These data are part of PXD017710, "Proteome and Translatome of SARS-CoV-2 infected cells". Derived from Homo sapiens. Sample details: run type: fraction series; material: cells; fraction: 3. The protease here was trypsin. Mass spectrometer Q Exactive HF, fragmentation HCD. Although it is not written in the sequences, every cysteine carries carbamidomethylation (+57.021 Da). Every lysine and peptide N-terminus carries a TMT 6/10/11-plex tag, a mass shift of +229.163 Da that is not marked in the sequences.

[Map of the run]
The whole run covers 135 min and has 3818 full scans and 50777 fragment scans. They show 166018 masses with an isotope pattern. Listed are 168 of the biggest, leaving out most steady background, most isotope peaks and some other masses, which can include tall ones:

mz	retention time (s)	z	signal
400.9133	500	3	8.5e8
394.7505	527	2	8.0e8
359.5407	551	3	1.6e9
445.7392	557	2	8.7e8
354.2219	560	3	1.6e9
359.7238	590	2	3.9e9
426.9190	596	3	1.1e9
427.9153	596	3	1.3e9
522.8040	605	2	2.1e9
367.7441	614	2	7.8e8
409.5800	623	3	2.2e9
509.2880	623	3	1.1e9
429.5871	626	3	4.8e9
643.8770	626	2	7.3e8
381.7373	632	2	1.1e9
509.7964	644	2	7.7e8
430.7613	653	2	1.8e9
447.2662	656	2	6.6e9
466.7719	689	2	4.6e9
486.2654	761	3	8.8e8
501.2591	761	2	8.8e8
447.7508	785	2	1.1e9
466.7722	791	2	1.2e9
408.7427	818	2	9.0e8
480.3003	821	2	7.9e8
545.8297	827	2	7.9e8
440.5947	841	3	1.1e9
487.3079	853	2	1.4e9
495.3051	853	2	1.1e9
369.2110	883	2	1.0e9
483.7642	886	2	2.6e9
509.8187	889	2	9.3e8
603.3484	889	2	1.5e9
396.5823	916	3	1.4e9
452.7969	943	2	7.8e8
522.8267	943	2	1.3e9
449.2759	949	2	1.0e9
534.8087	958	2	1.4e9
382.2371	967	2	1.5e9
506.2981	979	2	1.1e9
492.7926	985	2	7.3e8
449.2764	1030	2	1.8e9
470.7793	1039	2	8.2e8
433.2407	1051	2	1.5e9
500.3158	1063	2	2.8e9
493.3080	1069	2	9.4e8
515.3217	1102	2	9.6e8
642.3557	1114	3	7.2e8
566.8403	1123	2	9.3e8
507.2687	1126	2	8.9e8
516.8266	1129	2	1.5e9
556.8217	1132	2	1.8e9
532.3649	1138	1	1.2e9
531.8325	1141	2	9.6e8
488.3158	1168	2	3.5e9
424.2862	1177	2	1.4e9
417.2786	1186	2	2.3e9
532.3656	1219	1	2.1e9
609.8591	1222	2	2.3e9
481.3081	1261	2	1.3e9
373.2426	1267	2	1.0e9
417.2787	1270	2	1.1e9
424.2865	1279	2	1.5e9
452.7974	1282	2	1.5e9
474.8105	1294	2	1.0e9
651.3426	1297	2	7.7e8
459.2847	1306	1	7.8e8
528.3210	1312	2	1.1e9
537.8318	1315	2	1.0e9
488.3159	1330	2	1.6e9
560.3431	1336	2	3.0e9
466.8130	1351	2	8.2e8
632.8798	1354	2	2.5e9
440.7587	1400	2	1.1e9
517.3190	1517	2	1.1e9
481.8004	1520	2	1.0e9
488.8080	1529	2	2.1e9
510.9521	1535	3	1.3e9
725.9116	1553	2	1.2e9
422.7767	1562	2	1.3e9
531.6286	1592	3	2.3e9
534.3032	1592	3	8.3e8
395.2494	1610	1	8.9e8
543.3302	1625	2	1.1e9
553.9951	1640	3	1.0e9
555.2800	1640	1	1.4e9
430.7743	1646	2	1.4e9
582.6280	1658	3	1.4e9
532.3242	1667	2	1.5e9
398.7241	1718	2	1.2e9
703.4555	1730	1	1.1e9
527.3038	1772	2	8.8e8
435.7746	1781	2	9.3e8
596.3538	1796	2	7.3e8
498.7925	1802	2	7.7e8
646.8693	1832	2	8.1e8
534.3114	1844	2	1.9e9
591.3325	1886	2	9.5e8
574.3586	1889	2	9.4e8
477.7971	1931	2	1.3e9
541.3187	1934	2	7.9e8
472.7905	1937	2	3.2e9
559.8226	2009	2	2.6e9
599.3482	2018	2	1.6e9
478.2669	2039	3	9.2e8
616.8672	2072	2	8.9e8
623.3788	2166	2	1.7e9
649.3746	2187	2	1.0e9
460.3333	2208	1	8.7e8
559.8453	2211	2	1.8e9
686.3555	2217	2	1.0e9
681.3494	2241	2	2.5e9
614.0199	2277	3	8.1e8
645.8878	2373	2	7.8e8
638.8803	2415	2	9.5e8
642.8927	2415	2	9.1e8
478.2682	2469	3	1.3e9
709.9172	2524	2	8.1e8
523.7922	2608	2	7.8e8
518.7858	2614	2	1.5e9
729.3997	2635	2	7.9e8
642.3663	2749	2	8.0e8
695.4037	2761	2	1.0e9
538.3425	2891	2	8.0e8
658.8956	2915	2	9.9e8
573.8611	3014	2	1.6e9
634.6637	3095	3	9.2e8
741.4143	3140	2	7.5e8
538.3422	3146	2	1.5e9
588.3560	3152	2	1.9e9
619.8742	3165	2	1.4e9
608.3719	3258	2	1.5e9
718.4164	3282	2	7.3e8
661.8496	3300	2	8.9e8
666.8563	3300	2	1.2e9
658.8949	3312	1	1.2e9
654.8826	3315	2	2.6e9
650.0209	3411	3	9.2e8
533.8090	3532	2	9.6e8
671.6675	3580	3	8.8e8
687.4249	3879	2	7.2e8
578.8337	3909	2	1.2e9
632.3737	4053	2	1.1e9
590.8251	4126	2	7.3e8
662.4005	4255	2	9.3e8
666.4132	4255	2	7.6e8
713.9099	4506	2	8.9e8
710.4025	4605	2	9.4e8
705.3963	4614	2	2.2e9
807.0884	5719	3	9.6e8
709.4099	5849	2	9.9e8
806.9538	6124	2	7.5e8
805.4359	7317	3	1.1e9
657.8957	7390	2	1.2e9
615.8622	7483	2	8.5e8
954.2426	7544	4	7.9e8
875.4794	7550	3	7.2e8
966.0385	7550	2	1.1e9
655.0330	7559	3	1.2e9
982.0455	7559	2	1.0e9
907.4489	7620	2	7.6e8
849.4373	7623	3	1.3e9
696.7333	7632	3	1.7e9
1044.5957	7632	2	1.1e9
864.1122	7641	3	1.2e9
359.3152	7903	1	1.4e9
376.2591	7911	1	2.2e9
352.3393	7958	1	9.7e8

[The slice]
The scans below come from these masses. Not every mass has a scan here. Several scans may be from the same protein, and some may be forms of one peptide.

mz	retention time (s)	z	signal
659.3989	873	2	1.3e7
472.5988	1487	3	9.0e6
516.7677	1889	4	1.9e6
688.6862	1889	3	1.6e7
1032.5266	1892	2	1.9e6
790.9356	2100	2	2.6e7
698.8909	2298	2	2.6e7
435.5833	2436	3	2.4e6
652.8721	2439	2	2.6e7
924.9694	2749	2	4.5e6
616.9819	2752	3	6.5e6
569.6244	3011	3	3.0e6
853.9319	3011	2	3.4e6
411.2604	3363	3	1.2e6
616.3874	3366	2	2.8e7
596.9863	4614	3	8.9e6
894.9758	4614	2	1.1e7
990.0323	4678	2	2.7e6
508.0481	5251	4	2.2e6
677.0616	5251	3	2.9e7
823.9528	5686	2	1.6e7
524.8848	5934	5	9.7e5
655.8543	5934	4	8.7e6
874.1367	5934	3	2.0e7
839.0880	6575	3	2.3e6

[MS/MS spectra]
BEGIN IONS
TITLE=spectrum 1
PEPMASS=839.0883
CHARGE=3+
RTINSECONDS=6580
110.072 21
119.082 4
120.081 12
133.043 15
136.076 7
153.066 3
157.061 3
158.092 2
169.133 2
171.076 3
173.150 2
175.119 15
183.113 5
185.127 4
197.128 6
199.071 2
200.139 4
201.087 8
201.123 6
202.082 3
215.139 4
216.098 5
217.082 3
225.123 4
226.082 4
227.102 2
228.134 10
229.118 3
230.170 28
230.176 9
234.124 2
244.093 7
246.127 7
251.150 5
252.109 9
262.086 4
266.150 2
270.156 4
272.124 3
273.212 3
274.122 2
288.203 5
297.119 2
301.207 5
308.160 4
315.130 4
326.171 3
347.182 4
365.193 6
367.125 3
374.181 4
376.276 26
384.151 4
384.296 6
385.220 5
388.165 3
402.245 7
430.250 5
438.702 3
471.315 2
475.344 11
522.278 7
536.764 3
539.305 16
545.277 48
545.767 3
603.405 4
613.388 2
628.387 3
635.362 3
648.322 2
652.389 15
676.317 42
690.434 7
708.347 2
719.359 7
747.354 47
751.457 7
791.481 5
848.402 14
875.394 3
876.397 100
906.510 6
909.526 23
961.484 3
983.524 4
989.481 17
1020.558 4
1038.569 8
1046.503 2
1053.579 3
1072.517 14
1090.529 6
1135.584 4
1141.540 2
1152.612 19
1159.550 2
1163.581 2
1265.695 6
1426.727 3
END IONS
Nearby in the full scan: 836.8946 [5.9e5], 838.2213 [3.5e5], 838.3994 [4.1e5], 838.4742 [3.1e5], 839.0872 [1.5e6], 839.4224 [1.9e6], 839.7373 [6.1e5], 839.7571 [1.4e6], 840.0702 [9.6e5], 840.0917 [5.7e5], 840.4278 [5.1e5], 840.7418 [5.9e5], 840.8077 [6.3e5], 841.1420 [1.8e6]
Identified fragments:
mz,ion
175.119,y1 +R
288.203,y2 +L
402.245,y3 +N
539.305,y4 +H
270.156,y4²⁺
652.389,y5 +L
751.457,y6 +V
909.526,y8 +AS
1038.569,y9 +E
1152.612,y10 +N
1265.695,y11 +L
301.207,b1 +A
430.250,b2 +E
545.277,b3 +D
676.317,b4 +M
747.354,b5 +A
876.397,b6 +E
989.481,b7 +L
1090.529,b8 +T
158.092,y1-NH3
385.220,y3-NH3
522.278,y4-NH3
635.362,y5-NH3
1020.558,y9-H2O
1135.584,y10-NH3
1072.517,b8-H2O
273.212,a1
648.322,a4
719.359,a5
848.402,a6
961.484,a7
197.128,internal LT-H2O
200.139,internal LN-CO
201.087,internal AE
215.139,internal LT
216.098,internal NE-CO
226.082,internal NE-H2O
228.134,internal LN
244.093,internal NE
246.127,internal CL-CO
251.150,internal LH
252.109,internal HN
262.086,internal TC
274.122,internal CL
297.119,internal NEA-H2O
315.130,internal NEA
365.193,internal LHN
388.165,internal CLN
110.072,imm. H
133.043,imm. C(cam)
230.170,intact tag
Rank 1: AEDMAELTCLNEASVLHNLR
Posterior probability: 99%
Could also be: none found
From: Myosin-14 (MYH14, Q7Z406)

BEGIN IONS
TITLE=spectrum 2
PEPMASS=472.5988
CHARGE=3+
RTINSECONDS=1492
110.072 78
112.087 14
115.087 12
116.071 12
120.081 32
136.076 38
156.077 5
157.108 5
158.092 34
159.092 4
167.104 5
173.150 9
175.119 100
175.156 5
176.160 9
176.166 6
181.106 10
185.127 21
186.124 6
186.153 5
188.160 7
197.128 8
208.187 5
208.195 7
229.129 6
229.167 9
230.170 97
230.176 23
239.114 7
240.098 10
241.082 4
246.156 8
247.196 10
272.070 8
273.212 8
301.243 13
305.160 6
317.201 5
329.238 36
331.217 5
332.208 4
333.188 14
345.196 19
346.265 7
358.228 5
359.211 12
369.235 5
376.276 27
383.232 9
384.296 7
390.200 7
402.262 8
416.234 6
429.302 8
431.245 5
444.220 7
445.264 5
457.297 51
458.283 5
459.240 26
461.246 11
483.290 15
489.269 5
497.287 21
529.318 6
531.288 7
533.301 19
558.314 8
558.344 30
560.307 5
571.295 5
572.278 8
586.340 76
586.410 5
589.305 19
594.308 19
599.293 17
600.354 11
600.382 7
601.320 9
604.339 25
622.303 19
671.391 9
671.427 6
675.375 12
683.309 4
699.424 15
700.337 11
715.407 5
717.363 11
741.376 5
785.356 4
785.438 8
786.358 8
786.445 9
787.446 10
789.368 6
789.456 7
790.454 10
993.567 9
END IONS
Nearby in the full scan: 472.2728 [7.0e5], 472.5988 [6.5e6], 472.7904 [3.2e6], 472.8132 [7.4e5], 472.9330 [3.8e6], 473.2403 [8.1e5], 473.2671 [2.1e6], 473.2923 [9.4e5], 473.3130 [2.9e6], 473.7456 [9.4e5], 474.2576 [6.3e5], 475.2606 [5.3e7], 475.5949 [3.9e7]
Identified fragments:
mz,ion
175.119,y1 +R
246.156,y2 +A
333.188,y3 +S
461.246,y4 +Q
589.305,y5 +Q
717.363,y6 +Q
329.238,b1 +V
457.297,b2 +Q
586.340,b3 +E
699.424,b4 +L
157.108,y1-H2O
158.092,y1-NH3
229.129,y2-NH3
444.220,y4-NH3
571.295,y5-H2O
572.278,y5-NH3
700.337,y6-NH3
301.243,a1
429.302,a2
558.344,a3
671.427,a4
112.087,imm. R-NH3
230.170,intact tag
Rank 1: VQELQQQSAR
Posterior probability: 99%
Could also be: none found
From: Myosin-14 (MYH14, Q7Z406)

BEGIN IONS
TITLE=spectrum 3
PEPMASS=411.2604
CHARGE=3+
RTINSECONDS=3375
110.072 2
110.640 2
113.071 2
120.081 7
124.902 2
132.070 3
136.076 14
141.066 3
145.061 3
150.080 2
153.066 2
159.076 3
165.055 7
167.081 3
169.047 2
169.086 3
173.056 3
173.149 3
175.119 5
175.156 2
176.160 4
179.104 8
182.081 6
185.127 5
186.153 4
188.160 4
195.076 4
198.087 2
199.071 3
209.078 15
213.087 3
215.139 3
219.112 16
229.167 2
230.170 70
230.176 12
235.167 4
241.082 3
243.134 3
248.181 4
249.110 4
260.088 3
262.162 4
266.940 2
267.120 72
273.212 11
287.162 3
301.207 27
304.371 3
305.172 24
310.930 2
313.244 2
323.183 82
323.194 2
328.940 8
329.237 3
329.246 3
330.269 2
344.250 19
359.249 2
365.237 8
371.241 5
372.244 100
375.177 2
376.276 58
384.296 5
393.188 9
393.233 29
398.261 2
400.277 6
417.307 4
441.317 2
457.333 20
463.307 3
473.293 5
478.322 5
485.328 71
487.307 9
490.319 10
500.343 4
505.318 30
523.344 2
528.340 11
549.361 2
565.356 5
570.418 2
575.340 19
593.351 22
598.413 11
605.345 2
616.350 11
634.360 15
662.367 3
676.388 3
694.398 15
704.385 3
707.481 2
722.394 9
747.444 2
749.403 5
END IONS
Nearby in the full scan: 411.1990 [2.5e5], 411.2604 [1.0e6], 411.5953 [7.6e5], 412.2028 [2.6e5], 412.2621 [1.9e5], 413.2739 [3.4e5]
Identified fragments:
mz,ion
376.276,y1 +K
505.318,y2 +E
634.360,y3 +E
747.444,y4 +L
301.207,b1 +A
372.244,b2 +A
485.328,b3 +I
598.413,b4 +L
359.249,y1-NH3
487.307,y2-H2O
616.350,y3-H2O
273.212,a1
344.250,a2
457.333,a3
570.418,a4
230.170,intact tag
Rank 1: AAILEEK
Posterior probability: 99%
Could also be: none found
From: Myosin-14 (MYH14, Q7Z406) (or a close relative)

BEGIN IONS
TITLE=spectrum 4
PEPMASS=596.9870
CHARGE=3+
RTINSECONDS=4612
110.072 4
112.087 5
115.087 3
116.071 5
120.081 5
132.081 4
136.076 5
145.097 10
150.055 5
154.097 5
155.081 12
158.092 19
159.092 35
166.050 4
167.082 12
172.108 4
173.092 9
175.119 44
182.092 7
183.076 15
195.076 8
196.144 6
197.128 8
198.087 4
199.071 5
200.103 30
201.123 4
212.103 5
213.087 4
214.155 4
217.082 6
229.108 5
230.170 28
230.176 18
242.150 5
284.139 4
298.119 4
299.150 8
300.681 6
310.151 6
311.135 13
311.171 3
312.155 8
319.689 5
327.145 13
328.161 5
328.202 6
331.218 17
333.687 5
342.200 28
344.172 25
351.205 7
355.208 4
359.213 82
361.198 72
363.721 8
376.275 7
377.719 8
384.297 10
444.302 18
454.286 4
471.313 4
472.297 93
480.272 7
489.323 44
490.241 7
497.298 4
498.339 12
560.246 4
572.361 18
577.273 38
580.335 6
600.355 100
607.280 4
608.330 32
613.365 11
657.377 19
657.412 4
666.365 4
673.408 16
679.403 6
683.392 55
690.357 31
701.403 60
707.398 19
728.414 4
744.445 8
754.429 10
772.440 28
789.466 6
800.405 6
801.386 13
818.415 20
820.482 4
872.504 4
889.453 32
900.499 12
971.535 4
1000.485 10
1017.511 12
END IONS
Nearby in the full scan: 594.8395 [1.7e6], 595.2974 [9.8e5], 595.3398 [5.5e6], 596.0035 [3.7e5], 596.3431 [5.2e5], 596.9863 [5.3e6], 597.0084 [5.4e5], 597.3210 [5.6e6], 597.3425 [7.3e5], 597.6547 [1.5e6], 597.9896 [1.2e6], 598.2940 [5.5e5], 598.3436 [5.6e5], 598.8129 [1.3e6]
Identified fragments:
mz,ion
175.119,y1 +R
361.198,y2 +W
490.241,y3 +E
577.273,y4 +S
690.357,y5 +L
818.415,y6 +Q
889.453,y7 +A
1017.511,y8 +Q
359.213,b1 +E
472.297,b2 +L
600.355,b3 +Q
701.403,b4 +T
772.440,b5 +A
900.499,b6 +Q
971.535,b7 +A
158.092,y1-NH3
344.172,y2-NH3
560.246,y4-NH3
800.405,y6-H2O
801.386,y6-NH3
1000.485,y8-NH3
454.286,b2-H2O
683.392,b4-H2O
754.429,b5-H2O
331.218,a1
444.302,a2
572.361,a3
673.408,a4
744.445,a5
872.504,a6
145.097,internal TA-CO
155.081,internal TA-H2O
172.108,internal AQ-CO
173.092,internal TA
199.071,internal SE-H2O
200.103,internal AQ
201.123,internal LS
214.155,internal LQ-CO
217.082,internal SE
242.150,internal LQ
328.161,internal QAQ
112.087,imm. R-NH3
159.092,imm. W
230.170,intact tag
Rank 1: ELQTAQAQLSEWR
Posterior probability: 99%
Could also be: none found
From: Myosin-14 (MYH14, Q7Z406)

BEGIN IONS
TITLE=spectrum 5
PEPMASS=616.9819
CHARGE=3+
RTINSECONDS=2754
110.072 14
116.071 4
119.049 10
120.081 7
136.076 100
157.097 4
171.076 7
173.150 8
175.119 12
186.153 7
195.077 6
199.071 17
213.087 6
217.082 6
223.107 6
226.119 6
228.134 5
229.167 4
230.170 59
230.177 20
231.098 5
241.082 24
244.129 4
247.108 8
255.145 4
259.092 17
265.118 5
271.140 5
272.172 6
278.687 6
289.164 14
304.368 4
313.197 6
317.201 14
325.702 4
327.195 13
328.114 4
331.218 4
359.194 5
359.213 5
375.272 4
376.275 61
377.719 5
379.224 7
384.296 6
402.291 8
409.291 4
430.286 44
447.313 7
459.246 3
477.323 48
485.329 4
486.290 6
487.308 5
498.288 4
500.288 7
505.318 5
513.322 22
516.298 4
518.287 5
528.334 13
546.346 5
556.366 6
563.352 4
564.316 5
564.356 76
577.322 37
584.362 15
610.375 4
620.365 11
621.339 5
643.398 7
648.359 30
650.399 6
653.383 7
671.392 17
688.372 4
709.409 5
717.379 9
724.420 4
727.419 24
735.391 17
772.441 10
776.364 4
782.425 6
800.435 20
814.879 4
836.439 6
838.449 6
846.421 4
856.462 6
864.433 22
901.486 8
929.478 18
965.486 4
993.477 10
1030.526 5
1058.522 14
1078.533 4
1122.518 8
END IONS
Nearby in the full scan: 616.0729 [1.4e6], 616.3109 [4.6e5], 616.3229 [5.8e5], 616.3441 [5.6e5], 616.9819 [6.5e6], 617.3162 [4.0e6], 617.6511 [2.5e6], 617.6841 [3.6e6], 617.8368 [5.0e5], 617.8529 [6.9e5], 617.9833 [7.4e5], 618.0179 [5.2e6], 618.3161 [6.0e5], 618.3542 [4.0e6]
Identified fragments:
mz,ion
376.275,y1 +K
477.323,y2 +T
564.356,y3 +S
727.419,y4 +Y
856.462,y5 +E
317.201,b1 +S
430.286,b2 +L
577.322,b3 +M(ox)
648.359,b4 +A
735.391,b5 +S
864.433,b6 +E
993.477,b7 +E
1122.518,b8 +E
546.346,y3-H2O
709.409,y4-H2O
838.449,y5-H2O
513.322,b3-CH4SO
584.362,b4-CH4SO
671.392,b5-CH4SO
717.379,b5-H2O
800.435,b6-CH4SO
846.421,b6-H2O
929.478,b7-CH4SO
1058.522,b8-CH4SO
402.291,a2
620.365,a4
836.439,a6
965.486,a7
199.071,internal SE-H2O
217.082,internal SE
231.098,internal EE-CO
241.082,internal EE-H2O
259.092,internal EE
136.076,imm. Y
230.170,intact tag
Rank 1: SLM(ox)ASEEEYSTK
Posterior probability: 99%
Could also be: none found
From: Isoform 2 of Tropomyosin beta chain (TPM2, P07951-2) (or a close relative)

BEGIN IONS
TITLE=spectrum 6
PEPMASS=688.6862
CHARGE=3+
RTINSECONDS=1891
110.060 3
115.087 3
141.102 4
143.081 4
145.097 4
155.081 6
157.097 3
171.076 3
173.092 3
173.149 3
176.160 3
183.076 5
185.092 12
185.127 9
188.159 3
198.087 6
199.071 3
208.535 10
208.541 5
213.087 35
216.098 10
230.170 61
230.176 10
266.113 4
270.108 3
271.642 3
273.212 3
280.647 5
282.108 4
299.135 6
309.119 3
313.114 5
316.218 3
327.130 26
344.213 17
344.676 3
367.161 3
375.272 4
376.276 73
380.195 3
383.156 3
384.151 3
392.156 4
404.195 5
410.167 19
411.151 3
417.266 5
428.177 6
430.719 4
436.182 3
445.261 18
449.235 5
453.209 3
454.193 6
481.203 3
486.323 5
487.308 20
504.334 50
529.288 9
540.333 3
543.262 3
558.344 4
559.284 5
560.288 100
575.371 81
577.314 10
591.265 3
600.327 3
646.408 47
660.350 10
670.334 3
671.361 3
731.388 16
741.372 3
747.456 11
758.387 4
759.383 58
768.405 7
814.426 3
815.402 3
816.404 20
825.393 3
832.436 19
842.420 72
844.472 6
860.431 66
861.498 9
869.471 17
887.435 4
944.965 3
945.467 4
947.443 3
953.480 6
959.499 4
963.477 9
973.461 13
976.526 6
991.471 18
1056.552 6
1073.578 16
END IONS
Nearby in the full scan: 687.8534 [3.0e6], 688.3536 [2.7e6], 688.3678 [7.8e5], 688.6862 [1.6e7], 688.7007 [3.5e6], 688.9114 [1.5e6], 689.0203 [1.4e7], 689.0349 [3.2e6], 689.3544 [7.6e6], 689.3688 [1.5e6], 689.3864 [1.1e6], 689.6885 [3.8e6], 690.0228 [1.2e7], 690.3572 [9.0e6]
Identified fragments:
mz,ion
376.276,y1 +K
504.334,y2 +Q
575.371,y3 +A
646.408,y4 +A
747.456,y5 +T
861.498,y6 +N
976.526,y7 +D
1073.578,y8 +P
344.213,b1 +N
445.261,b2 +T
560.288,b3 +D
759.383,b5 +QA
860.431,b6 +T
991.471,b7 +M
486.323,y2-H2O
487.308,y2-NH3
558.344,y3-NH3
844.472,y6-NH3
959.499,y7-NH3
1056.552,y8-NH3
543.262,b3-NH3
670.334,b4-H2O
741.372,b5-H2O
842.420,b6-H2O
973.461,b7-H2O
316.218,a1
417.266,a2
731.388,a5
832.436,a6
963.477,a7
115.087,internal AA-CO
143.081,internal AA
145.097,internal AT-CO
155.081,internal AT-H2O
173.092,internal AT
185.092,internal PD-CO
198.087,internal NT-H2O
213.087,internal PD
216.098,internal NT
327.130,internal PDN
428.177,internal PDNT
230.170,intact tag
Rank 1: NTDQATMPDNTAAQK
Posterior probability: 99%
Could also be: none found
From: Myosin-14 (MYH14, Q7Z406)

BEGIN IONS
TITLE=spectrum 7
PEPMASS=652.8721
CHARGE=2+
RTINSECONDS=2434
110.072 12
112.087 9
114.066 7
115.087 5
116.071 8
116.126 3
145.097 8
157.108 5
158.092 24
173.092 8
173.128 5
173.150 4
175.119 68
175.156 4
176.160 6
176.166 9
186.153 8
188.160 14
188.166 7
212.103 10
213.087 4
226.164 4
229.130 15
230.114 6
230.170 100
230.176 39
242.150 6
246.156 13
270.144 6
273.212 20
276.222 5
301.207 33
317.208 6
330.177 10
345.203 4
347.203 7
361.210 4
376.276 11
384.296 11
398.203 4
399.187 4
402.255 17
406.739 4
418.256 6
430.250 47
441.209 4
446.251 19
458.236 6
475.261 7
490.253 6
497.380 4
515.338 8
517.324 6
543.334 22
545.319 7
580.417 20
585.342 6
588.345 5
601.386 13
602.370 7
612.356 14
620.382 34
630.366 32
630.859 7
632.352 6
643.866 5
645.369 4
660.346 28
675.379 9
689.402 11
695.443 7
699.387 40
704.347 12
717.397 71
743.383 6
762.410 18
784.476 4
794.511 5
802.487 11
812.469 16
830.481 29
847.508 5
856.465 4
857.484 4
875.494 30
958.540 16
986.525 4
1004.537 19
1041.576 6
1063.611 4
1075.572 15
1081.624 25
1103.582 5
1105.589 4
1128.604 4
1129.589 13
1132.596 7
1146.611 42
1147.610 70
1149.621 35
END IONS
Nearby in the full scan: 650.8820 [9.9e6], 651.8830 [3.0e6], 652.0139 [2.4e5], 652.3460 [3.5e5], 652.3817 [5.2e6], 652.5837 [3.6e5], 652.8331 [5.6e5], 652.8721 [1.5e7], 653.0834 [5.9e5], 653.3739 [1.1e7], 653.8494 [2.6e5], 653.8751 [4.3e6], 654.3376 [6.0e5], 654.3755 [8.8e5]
Identified fragments:
mz,ion
175.119,y1 +R
246.156,y2 +A
347.203,y3 +T
475.261,y4 +Q
588.345,y5 +L
675.379,y6 +S
762.410,y7 +S
875.494,y8 +L
1004.537,y9 +E
301.207,b1 +A
430.250,b2 +E
543.334,b3 +L
630.366,b4 +S
717.397,b5 +S
830.481,b6 +L
958.540,b7 +Q
157.108,y1-H2O
158.092,y1-NH3
229.130,y2-NH3
330.177,y3-NH3
458.236,y4-NH3
857.484,y8-H2O
986.525,y9-H2O
612.356,b4-H2O
699.387,b5-H2O
812.469,b6-H2O
1041.576,b8-H2O
273.212,a1
402.255,a2
515.338,a3
602.370,a4
689.402,a5
802.487,a6
643.866,parent-H2O²⁺
145.097,internal TA-CO
173.092,internal TA
212.103,internal QT-H2O
230.114,internal QT
242.150,internal LQ
112.087,imm. R-NH3
230.170,intact tag
Rank 1: AELSSLQTAR
Posterior probability: 99%
Could also be: none found
From: Myosin-14 (MYH14, Q7Z406)

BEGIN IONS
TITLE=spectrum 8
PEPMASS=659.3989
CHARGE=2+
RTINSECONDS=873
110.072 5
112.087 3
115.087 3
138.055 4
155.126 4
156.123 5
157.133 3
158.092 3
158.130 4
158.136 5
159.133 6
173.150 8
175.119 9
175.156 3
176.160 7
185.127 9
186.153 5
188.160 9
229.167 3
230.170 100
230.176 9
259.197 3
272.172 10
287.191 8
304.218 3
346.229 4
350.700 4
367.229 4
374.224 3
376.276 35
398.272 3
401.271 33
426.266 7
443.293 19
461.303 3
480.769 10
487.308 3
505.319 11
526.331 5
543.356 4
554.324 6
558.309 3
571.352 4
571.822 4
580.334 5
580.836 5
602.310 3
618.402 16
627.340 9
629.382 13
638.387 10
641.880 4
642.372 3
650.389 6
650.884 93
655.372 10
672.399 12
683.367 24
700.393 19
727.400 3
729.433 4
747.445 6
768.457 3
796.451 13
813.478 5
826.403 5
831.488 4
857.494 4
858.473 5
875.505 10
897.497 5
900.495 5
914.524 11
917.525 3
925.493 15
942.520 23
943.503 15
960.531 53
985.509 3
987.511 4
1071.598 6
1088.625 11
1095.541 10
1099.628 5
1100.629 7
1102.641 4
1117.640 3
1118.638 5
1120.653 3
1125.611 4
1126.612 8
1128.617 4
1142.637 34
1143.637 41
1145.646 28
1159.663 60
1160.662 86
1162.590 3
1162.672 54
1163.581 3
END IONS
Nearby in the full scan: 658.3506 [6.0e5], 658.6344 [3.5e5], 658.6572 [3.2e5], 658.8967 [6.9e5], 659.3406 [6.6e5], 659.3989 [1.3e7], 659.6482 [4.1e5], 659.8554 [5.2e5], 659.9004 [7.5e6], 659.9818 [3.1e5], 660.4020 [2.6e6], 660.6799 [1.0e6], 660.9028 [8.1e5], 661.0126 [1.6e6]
Identified fragments:
mz,ion
376.276,y1 +K
505.319,y2 +E
618.402,y3 +L
747.445,y4 +E
374.224,y4²⁺
875.505,y5 +Q
287.191,b1 +G
443.293,b2 +R
571.352,b3 +Q
700.393,b4 +E
350.700,b4²⁺
813.478,b5 +L
942.520,b6 +E
487.308,y2-H2O
729.433,y4-H2O
857.494,y5-H2O
858.473,y5-NH3
426.266,b2-NH3
554.324,b3-NH3
683.367,b4-NH3
796.451,b5-NH3
925.493,b6-NH3
259.197,a1
543.356,a3
672.399,a4
914.524,a6
650.389,parent-H2O²⁺
650.884,parent-NH3²⁺
112.087,imm. R-NH3
230.170,intact tag
Rank 1: GRQELEK
Posterior probability: 99%
Could also be: none found
From: Myosin-14 (MYH14, Q7Z406)

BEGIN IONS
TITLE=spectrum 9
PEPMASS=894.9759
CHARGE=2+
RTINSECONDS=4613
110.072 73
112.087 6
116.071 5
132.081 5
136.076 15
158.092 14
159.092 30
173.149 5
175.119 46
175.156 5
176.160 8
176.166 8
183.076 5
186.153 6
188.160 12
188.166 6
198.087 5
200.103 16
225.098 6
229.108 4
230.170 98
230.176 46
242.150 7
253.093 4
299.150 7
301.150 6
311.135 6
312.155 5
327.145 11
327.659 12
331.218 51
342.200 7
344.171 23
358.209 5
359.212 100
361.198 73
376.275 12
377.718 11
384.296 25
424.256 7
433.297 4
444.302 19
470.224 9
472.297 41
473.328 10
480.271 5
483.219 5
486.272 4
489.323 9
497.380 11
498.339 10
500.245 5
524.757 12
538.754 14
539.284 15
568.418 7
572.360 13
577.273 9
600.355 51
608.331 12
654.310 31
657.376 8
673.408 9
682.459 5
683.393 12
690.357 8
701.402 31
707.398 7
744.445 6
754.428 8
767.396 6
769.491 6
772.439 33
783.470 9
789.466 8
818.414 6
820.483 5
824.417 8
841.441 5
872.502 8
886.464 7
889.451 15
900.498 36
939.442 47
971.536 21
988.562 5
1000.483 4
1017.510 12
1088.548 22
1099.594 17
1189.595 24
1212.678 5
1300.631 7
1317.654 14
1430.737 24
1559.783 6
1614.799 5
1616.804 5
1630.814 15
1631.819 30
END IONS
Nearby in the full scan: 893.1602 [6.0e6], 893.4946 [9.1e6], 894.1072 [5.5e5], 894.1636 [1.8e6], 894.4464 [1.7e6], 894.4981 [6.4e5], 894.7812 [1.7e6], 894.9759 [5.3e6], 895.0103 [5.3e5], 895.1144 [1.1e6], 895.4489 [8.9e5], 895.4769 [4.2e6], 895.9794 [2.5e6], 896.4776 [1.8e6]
The same neutral mass as scan 4, at another charge and at about the same time. The peaks in common include scan 4's b7, y1, y2, y4, y5, y6, y7 and y8.
Identified fragments:
mz,ion
175.119,y1 +R
361.198,y2 +W
577.273,y4 +SE
690.357,y5 +L
818.414,y6 +Q
889.451,y7 +A
1017.510,y8 +Q
1088.548,y9 +A
1189.595,y10 +T
1317.654,y11 +Q
1430.737,y12 +L
359.212,b1 +E
472.297,b2 +L
600.355,b3 +Q
701.402,b4 +T
772.439,b5 +A
900.498,b6 +Q
971.536,b7 +A
1099.594,b8 +Q
1212.678,b9 +L
158.092,y1-NH3
344.171,y2-NH3
1000.483,y8-NH3
1300.631,y11-NH3
683.393,b4-H2O
754.428,b5-H2O
331.218,a1
444.302,a2
572.360,a3
673.408,a4
744.445,a5
872.502,a6
886.464,parent-NH3²⁺
200.103,internal AQ
242.150,internal LQ
301.150,internal QTA
112.087,imm. R-NH3
159.092,imm. W
230.170,intact tag
Rank 1: ELQTAQAQLSEWR
Posterior probability: 99%
Could also be: none found
From: Myosin-14 (MYH14, Q7Z406)

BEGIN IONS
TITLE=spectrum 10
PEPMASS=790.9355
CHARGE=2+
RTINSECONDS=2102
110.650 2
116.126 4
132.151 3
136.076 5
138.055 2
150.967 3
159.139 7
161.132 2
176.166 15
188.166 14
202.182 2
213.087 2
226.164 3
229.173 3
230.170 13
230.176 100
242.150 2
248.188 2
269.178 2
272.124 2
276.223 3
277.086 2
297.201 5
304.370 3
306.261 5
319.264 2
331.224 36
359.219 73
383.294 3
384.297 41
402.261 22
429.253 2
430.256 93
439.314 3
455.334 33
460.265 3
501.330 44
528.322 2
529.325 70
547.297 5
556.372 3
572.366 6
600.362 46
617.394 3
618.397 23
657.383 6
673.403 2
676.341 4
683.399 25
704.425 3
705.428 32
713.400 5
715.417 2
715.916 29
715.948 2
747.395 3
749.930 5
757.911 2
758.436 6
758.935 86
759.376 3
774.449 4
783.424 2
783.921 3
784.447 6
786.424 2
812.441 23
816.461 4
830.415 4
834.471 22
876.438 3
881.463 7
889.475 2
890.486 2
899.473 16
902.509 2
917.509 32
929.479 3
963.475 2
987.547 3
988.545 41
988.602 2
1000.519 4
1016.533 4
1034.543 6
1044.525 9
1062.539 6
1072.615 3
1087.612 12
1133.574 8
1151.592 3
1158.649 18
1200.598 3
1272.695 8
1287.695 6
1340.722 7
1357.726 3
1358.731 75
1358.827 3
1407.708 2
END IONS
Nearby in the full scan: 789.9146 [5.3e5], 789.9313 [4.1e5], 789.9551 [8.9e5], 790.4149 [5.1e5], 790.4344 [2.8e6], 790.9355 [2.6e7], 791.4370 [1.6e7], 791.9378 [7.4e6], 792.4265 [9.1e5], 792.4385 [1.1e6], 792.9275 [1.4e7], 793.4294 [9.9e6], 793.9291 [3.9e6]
Identified fragments: none
Rank 1: no confident match

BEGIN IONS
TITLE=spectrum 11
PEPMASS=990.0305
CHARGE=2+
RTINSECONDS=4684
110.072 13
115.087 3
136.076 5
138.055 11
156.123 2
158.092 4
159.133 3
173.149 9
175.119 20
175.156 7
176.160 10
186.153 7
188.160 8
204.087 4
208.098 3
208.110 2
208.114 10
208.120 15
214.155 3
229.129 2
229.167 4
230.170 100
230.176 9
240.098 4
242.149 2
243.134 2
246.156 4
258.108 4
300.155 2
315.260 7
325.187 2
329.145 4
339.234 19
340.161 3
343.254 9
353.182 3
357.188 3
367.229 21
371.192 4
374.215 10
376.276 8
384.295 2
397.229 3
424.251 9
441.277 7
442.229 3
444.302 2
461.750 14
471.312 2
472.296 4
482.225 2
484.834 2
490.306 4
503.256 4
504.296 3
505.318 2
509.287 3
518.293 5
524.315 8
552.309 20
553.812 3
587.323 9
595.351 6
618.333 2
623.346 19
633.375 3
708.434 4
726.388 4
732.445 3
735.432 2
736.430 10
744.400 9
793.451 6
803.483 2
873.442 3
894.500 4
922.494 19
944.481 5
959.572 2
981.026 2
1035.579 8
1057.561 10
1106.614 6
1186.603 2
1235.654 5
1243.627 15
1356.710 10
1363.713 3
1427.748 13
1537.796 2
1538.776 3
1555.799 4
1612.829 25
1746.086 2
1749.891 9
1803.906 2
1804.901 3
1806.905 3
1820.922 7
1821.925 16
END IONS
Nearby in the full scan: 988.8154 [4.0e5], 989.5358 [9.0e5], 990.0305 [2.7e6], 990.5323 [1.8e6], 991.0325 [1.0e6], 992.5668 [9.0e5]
Identified fragments:
mz,ion
175.119,y1 +R
246.156,y2 +A
374.215,y3 +Q
503.256,y4 +E
744.400,y6 +QL
873.442,y7 +E
944.481,y8 +A
1057.561,y9 +L
1186.603,y10 +E
1243.627,y11 +G
1356.710,y12 +L
1427.748,y13 +A
1555.799,y14 +Q
1612.829,y15 +G
367.229,b1 +H
424.251,b2 +G
552.309,b3 +Q
623.346,b4 +A
736.430,b5 +L
793.451,b6 +G
922.494,b7 +E
1035.579,b8 +L
518.293,b8²⁺
1106.614,b9 +A
553.812,b9²⁺
1235.654,b10 +E
618.333,b10²⁺
1363.713,b11 +Q
158.092,y1-NH3
229.129,y2-NH3
357.188,y3-NH3
726.388,y6-H2O
1537.796,y14-H2O
1538.776,y14-NH3
509.287,b8-H2O²⁺
339.234,a1
524.315,a3
595.351,a4
708.434,a5
894.500,a7
981.026,parent-H2O²⁺
214.155,internal QL-CO
240.098,internal EQ-H2O
242.149,internal QL
243.134,internal EL
258.108,internal EQ
300.155,internal LGE
329.145,internal AEQ
353.182,internal EQL-H2O
371.192,internal EQL
442.229,internal LAEQ
110.072,imm. H
230.170,intact tag
Rank 1: HGQALGELAEQLEQAR
Posterior probability: 99%
Could also be: none found
From: Myosin-14 (MYH14, Q7Z406)

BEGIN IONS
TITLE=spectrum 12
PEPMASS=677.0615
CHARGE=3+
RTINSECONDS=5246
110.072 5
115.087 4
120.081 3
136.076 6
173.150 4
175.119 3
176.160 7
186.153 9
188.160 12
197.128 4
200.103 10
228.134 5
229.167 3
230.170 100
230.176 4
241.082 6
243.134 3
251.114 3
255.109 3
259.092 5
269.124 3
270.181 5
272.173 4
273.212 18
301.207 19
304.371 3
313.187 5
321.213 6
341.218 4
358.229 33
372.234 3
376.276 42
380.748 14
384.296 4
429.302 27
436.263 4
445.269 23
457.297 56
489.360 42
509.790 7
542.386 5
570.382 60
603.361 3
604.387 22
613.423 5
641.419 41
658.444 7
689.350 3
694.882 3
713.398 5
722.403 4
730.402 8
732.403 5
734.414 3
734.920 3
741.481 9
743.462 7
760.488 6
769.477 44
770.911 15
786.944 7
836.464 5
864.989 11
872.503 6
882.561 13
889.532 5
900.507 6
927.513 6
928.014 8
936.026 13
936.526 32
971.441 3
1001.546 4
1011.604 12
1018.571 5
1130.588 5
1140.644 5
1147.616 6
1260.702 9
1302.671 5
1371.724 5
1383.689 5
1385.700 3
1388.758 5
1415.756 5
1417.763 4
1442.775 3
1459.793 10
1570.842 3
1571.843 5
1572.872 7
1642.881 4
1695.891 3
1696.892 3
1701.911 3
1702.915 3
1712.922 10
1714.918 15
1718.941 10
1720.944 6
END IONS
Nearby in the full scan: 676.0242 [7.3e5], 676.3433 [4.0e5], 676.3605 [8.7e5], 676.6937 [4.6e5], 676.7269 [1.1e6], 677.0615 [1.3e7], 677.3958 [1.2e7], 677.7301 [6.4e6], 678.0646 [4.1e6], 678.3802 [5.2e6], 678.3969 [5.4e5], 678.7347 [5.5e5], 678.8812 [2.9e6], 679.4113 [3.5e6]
Identified fragments:
mz,ion
376.276,y1 +K
489.360,y2 +L
604.387,y3 +D
760.488,y4 +R
380.748,y4²⁺
889.532,y5 +E
445.269,y5²⁺
1018.571,y6 +E
509.790,y6²⁺
1147.616,y7 +E
1260.702,y8 +L
1388.758,y9 +Q
694.882,y9²⁺
1459.793,y10 +A
730.402,y10²⁺
1572.872,y11 +L
786.944,y11²⁺
864.989,y13²⁺ +GV
301.207,b1 +A
358.229,b2 +G
457.297,b3 +V
570.382,b4 +L
641.419,b5 +A
769.477,b6 +Q
882.561,b7 +L
1011.604,b8 +E
1140.644,b9 +E
713.398,b11²⁺ +ER
770.911,b12²⁺ +D
743.462,y4-NH3
372.234,y4-NH3²⁺
872.503,y5-NH3
436.263,y5-H2O²⁺
1001.546,y6-NH3
1130.588,y7-NH3
1371.724,y9-NH3
1442.775,y10-NH3
273.212,a1
429.302,a3
542.386,a4
613.423,a5
741.481,a6
200.103,internal AQ
241.082,internal EE-H2O
243.134,internal LE
259.092,internal EE
270.181,internal GVL
313.187,internal LAQ
341.218,internal GVLA
230.170,intact tag
Rank 1: AGVLAQLEEERDLK
Posterior probability: 99%
Could also be: none found
From: Myosin-14 (MYH14, Q7Z406)

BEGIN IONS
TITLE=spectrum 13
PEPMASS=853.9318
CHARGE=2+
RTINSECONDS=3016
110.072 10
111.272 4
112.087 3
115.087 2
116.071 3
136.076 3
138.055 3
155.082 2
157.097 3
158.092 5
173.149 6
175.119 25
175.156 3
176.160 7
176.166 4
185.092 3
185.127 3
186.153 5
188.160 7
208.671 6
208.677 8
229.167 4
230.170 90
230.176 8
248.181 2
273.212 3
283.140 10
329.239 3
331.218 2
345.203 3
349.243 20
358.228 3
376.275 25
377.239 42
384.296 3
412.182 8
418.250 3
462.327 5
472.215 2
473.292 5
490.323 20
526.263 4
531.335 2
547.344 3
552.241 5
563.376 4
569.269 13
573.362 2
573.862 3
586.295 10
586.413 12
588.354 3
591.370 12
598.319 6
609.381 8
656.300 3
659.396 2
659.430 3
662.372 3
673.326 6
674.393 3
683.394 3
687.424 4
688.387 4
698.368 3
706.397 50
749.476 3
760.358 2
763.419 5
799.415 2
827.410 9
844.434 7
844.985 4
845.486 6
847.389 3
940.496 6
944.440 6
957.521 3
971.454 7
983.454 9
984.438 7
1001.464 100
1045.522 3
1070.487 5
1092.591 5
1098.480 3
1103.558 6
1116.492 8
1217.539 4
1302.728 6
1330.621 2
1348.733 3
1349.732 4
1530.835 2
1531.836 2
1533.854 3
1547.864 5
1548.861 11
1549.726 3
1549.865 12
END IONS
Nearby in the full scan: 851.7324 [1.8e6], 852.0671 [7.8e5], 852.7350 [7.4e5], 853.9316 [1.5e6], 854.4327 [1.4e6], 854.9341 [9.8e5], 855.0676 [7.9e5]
Identified fragments:
mz,ion
175.119,y1 +R
586.295,y5
673.326,y6 +S
760.358,y7 +S
847.389,y8 +S
944.440,y9 +P
1001.464,y10 +G
1116.492,y11 +N(deam)
1217.539,y12 +T
1330.621,y13 +L
377.239,b1 +F
490.323,b2 +L
591.370,b3 +T
706.397,b4 +N(deam)
763.419,b5 +G
158.092,y1-NH3
472.215,y4-NH3
569.269,y5-NH3
656.300,y6-NH3
983.454,y10-H2O
984.438,y10-NH3
1098.480,y11-H2O
573.362,b3-H2O
688.387,b4-H2O
1103.558,b9-H2O
349.243,a1
462.327,a2
563.376,a3
155.082,internal GP
157.097,internal PS-CO
185.092,internal PS
283.140,internal PGQ
412.182,internal PGQE
112.087,imm. R-NH3
230.170,intact tag
Rank 1: FLTN(deam)GPSSSPGQER
Posterior probability: 99%
Could also be: none found
From: Myosin-14 (MYH14, Q7Z406)

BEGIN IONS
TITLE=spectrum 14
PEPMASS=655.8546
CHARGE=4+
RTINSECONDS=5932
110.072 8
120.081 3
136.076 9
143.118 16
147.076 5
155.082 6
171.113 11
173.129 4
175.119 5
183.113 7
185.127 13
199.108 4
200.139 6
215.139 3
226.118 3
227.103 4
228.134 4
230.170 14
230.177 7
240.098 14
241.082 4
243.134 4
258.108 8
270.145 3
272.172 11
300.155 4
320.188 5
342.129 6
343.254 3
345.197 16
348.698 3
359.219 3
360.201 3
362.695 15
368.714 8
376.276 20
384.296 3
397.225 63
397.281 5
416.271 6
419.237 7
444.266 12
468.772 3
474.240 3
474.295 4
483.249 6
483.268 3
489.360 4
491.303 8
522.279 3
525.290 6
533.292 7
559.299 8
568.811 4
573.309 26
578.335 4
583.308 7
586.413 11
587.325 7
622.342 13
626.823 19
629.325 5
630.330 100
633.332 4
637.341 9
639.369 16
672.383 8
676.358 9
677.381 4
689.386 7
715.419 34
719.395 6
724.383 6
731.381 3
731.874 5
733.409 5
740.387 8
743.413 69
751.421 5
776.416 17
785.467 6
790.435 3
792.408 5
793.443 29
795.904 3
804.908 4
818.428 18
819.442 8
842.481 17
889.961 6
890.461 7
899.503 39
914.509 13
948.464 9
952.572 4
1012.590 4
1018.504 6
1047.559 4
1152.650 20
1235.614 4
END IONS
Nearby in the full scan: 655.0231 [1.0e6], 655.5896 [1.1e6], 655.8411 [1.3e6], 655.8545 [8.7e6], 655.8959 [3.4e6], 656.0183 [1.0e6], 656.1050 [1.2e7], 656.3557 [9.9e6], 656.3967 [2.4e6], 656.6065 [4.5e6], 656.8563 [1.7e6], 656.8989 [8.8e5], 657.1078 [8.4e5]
Identified fragments:
mz,ion
175.119,y1 +R
272.172,y2 +P
639.369,y6
320.188,y6²⁺
368.714,y7²⁺ +P
793.443,y8 +G
397.225,y8²⁺
483.249,y10²⁺ +GD
583.308,y12²⁺ +SL
626.823,y13²⁺ +S
676.358,y14²⁺ +V
740.387,y15²⁺ +Q
804.908,y16²⁺ +E
889.961,y18²⁺ +GL
345.197,b1 +D
444.266,b2 +V
573.309,b3 +E
630.330,b4 +G
743.413,b5 +I
842.481,b6 +V
899.503,b7 +G
1012.590,b8 +L
525.290,y5-NH3
622.342,y6-NH3
719.395,y7-NH3
776.416,y8-NH3
890.461,y9-H2O
948.464,y10-NH3
474.240,y10-H2O²⁺
1235.614,y13-NH3
731.381,y15-H2O²⁺
731.874,y15-NH3²⁺
795.904,y16-H2O²⁺
416.271,a2
715.419,a5
143.118,internal GI-CO
155.082,internal GP
171.113,internal GI
200.139,internal QV-CO
215.139,internal LE-CO
228.134,internal QV
240.098,internal EQ-H2O
243.134,internal LE
258.108,internal EQ
300.155,internal EGI
230.170,intact tag
Rank 1: DVEGIVGLEQVSSLGDGPPGGRPR
Posterior probability: 99%
Could also be: none found
From: Myosin-14 (MYH14, Q7Z406)

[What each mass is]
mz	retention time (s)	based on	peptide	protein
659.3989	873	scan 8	GRQELEK	MYH14
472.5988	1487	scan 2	VQELQQQSAR	MYH14
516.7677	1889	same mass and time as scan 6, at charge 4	NTDQATMPDNTAAQK	MYH14
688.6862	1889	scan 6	NTDQATMPDNTAAQK	MYH14
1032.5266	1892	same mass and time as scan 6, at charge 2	NTDQATMPDNTAAQK	MYH14
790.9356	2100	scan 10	unlabelled	-
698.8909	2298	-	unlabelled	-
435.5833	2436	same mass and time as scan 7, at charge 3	AELSSLQTAR	MYH14
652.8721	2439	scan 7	AELSSLQTAR	MYH14
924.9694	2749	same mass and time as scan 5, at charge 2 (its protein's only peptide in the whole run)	SLM(ox)ASEEEYSTK	TPM2 (or a close relative) (rests on one peptide)
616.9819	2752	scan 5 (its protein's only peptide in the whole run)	SLM(ox)ASEEEYSTK	TPM2 (or a close relative) (rests on one peptide)
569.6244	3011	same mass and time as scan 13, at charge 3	FLTN(deam)GPSSSPGQER	MYH14
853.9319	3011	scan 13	FLTN(deam)GPSSSPGQER	MYH14
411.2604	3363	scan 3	AAILEEK	MYH14 (or a close relative)
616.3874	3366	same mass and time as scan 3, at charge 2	AAILEEK	MYH14 (or a close relative)
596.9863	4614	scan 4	ELQTAQAQLSEWR	MYH14
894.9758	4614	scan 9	ELQTAQAQLSEWR	MYH14
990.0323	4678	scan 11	HGQALGELAEQLEQAR	MYH14
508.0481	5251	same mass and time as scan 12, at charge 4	AGVLAQLEEERDLK	MYH14
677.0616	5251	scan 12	AGVLAQLEEERDLK	MYH14
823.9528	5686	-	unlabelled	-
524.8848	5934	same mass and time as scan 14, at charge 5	DVEGIVGLEQVSSLGDGPPGGRPR	MYH14
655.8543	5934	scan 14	DVEGIVGLEQVSSLGDGPPGGRPR	MYH14
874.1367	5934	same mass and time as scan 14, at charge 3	DVEGIVGLEQVSSLGDGPPGGRPR	MYH14
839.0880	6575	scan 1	AEDMAELTCLNEASVLHNLR	MYH14

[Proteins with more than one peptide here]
- Scans 1, 2, 3, 4, 6, 7, 8, 9, 11, 12, 13 and 14: 11 peptides of Myosin-14 (MYH14, Q7Z406). These scans cover residues 107-126, 329-342, 385-399, 640-663, 789-802, 881-890, 1066-1072, 1218-1233, 1255-1264, 1382-1394 and 1742-1748 of its 1995 residues. 1 of the peptides could also come from a close relative.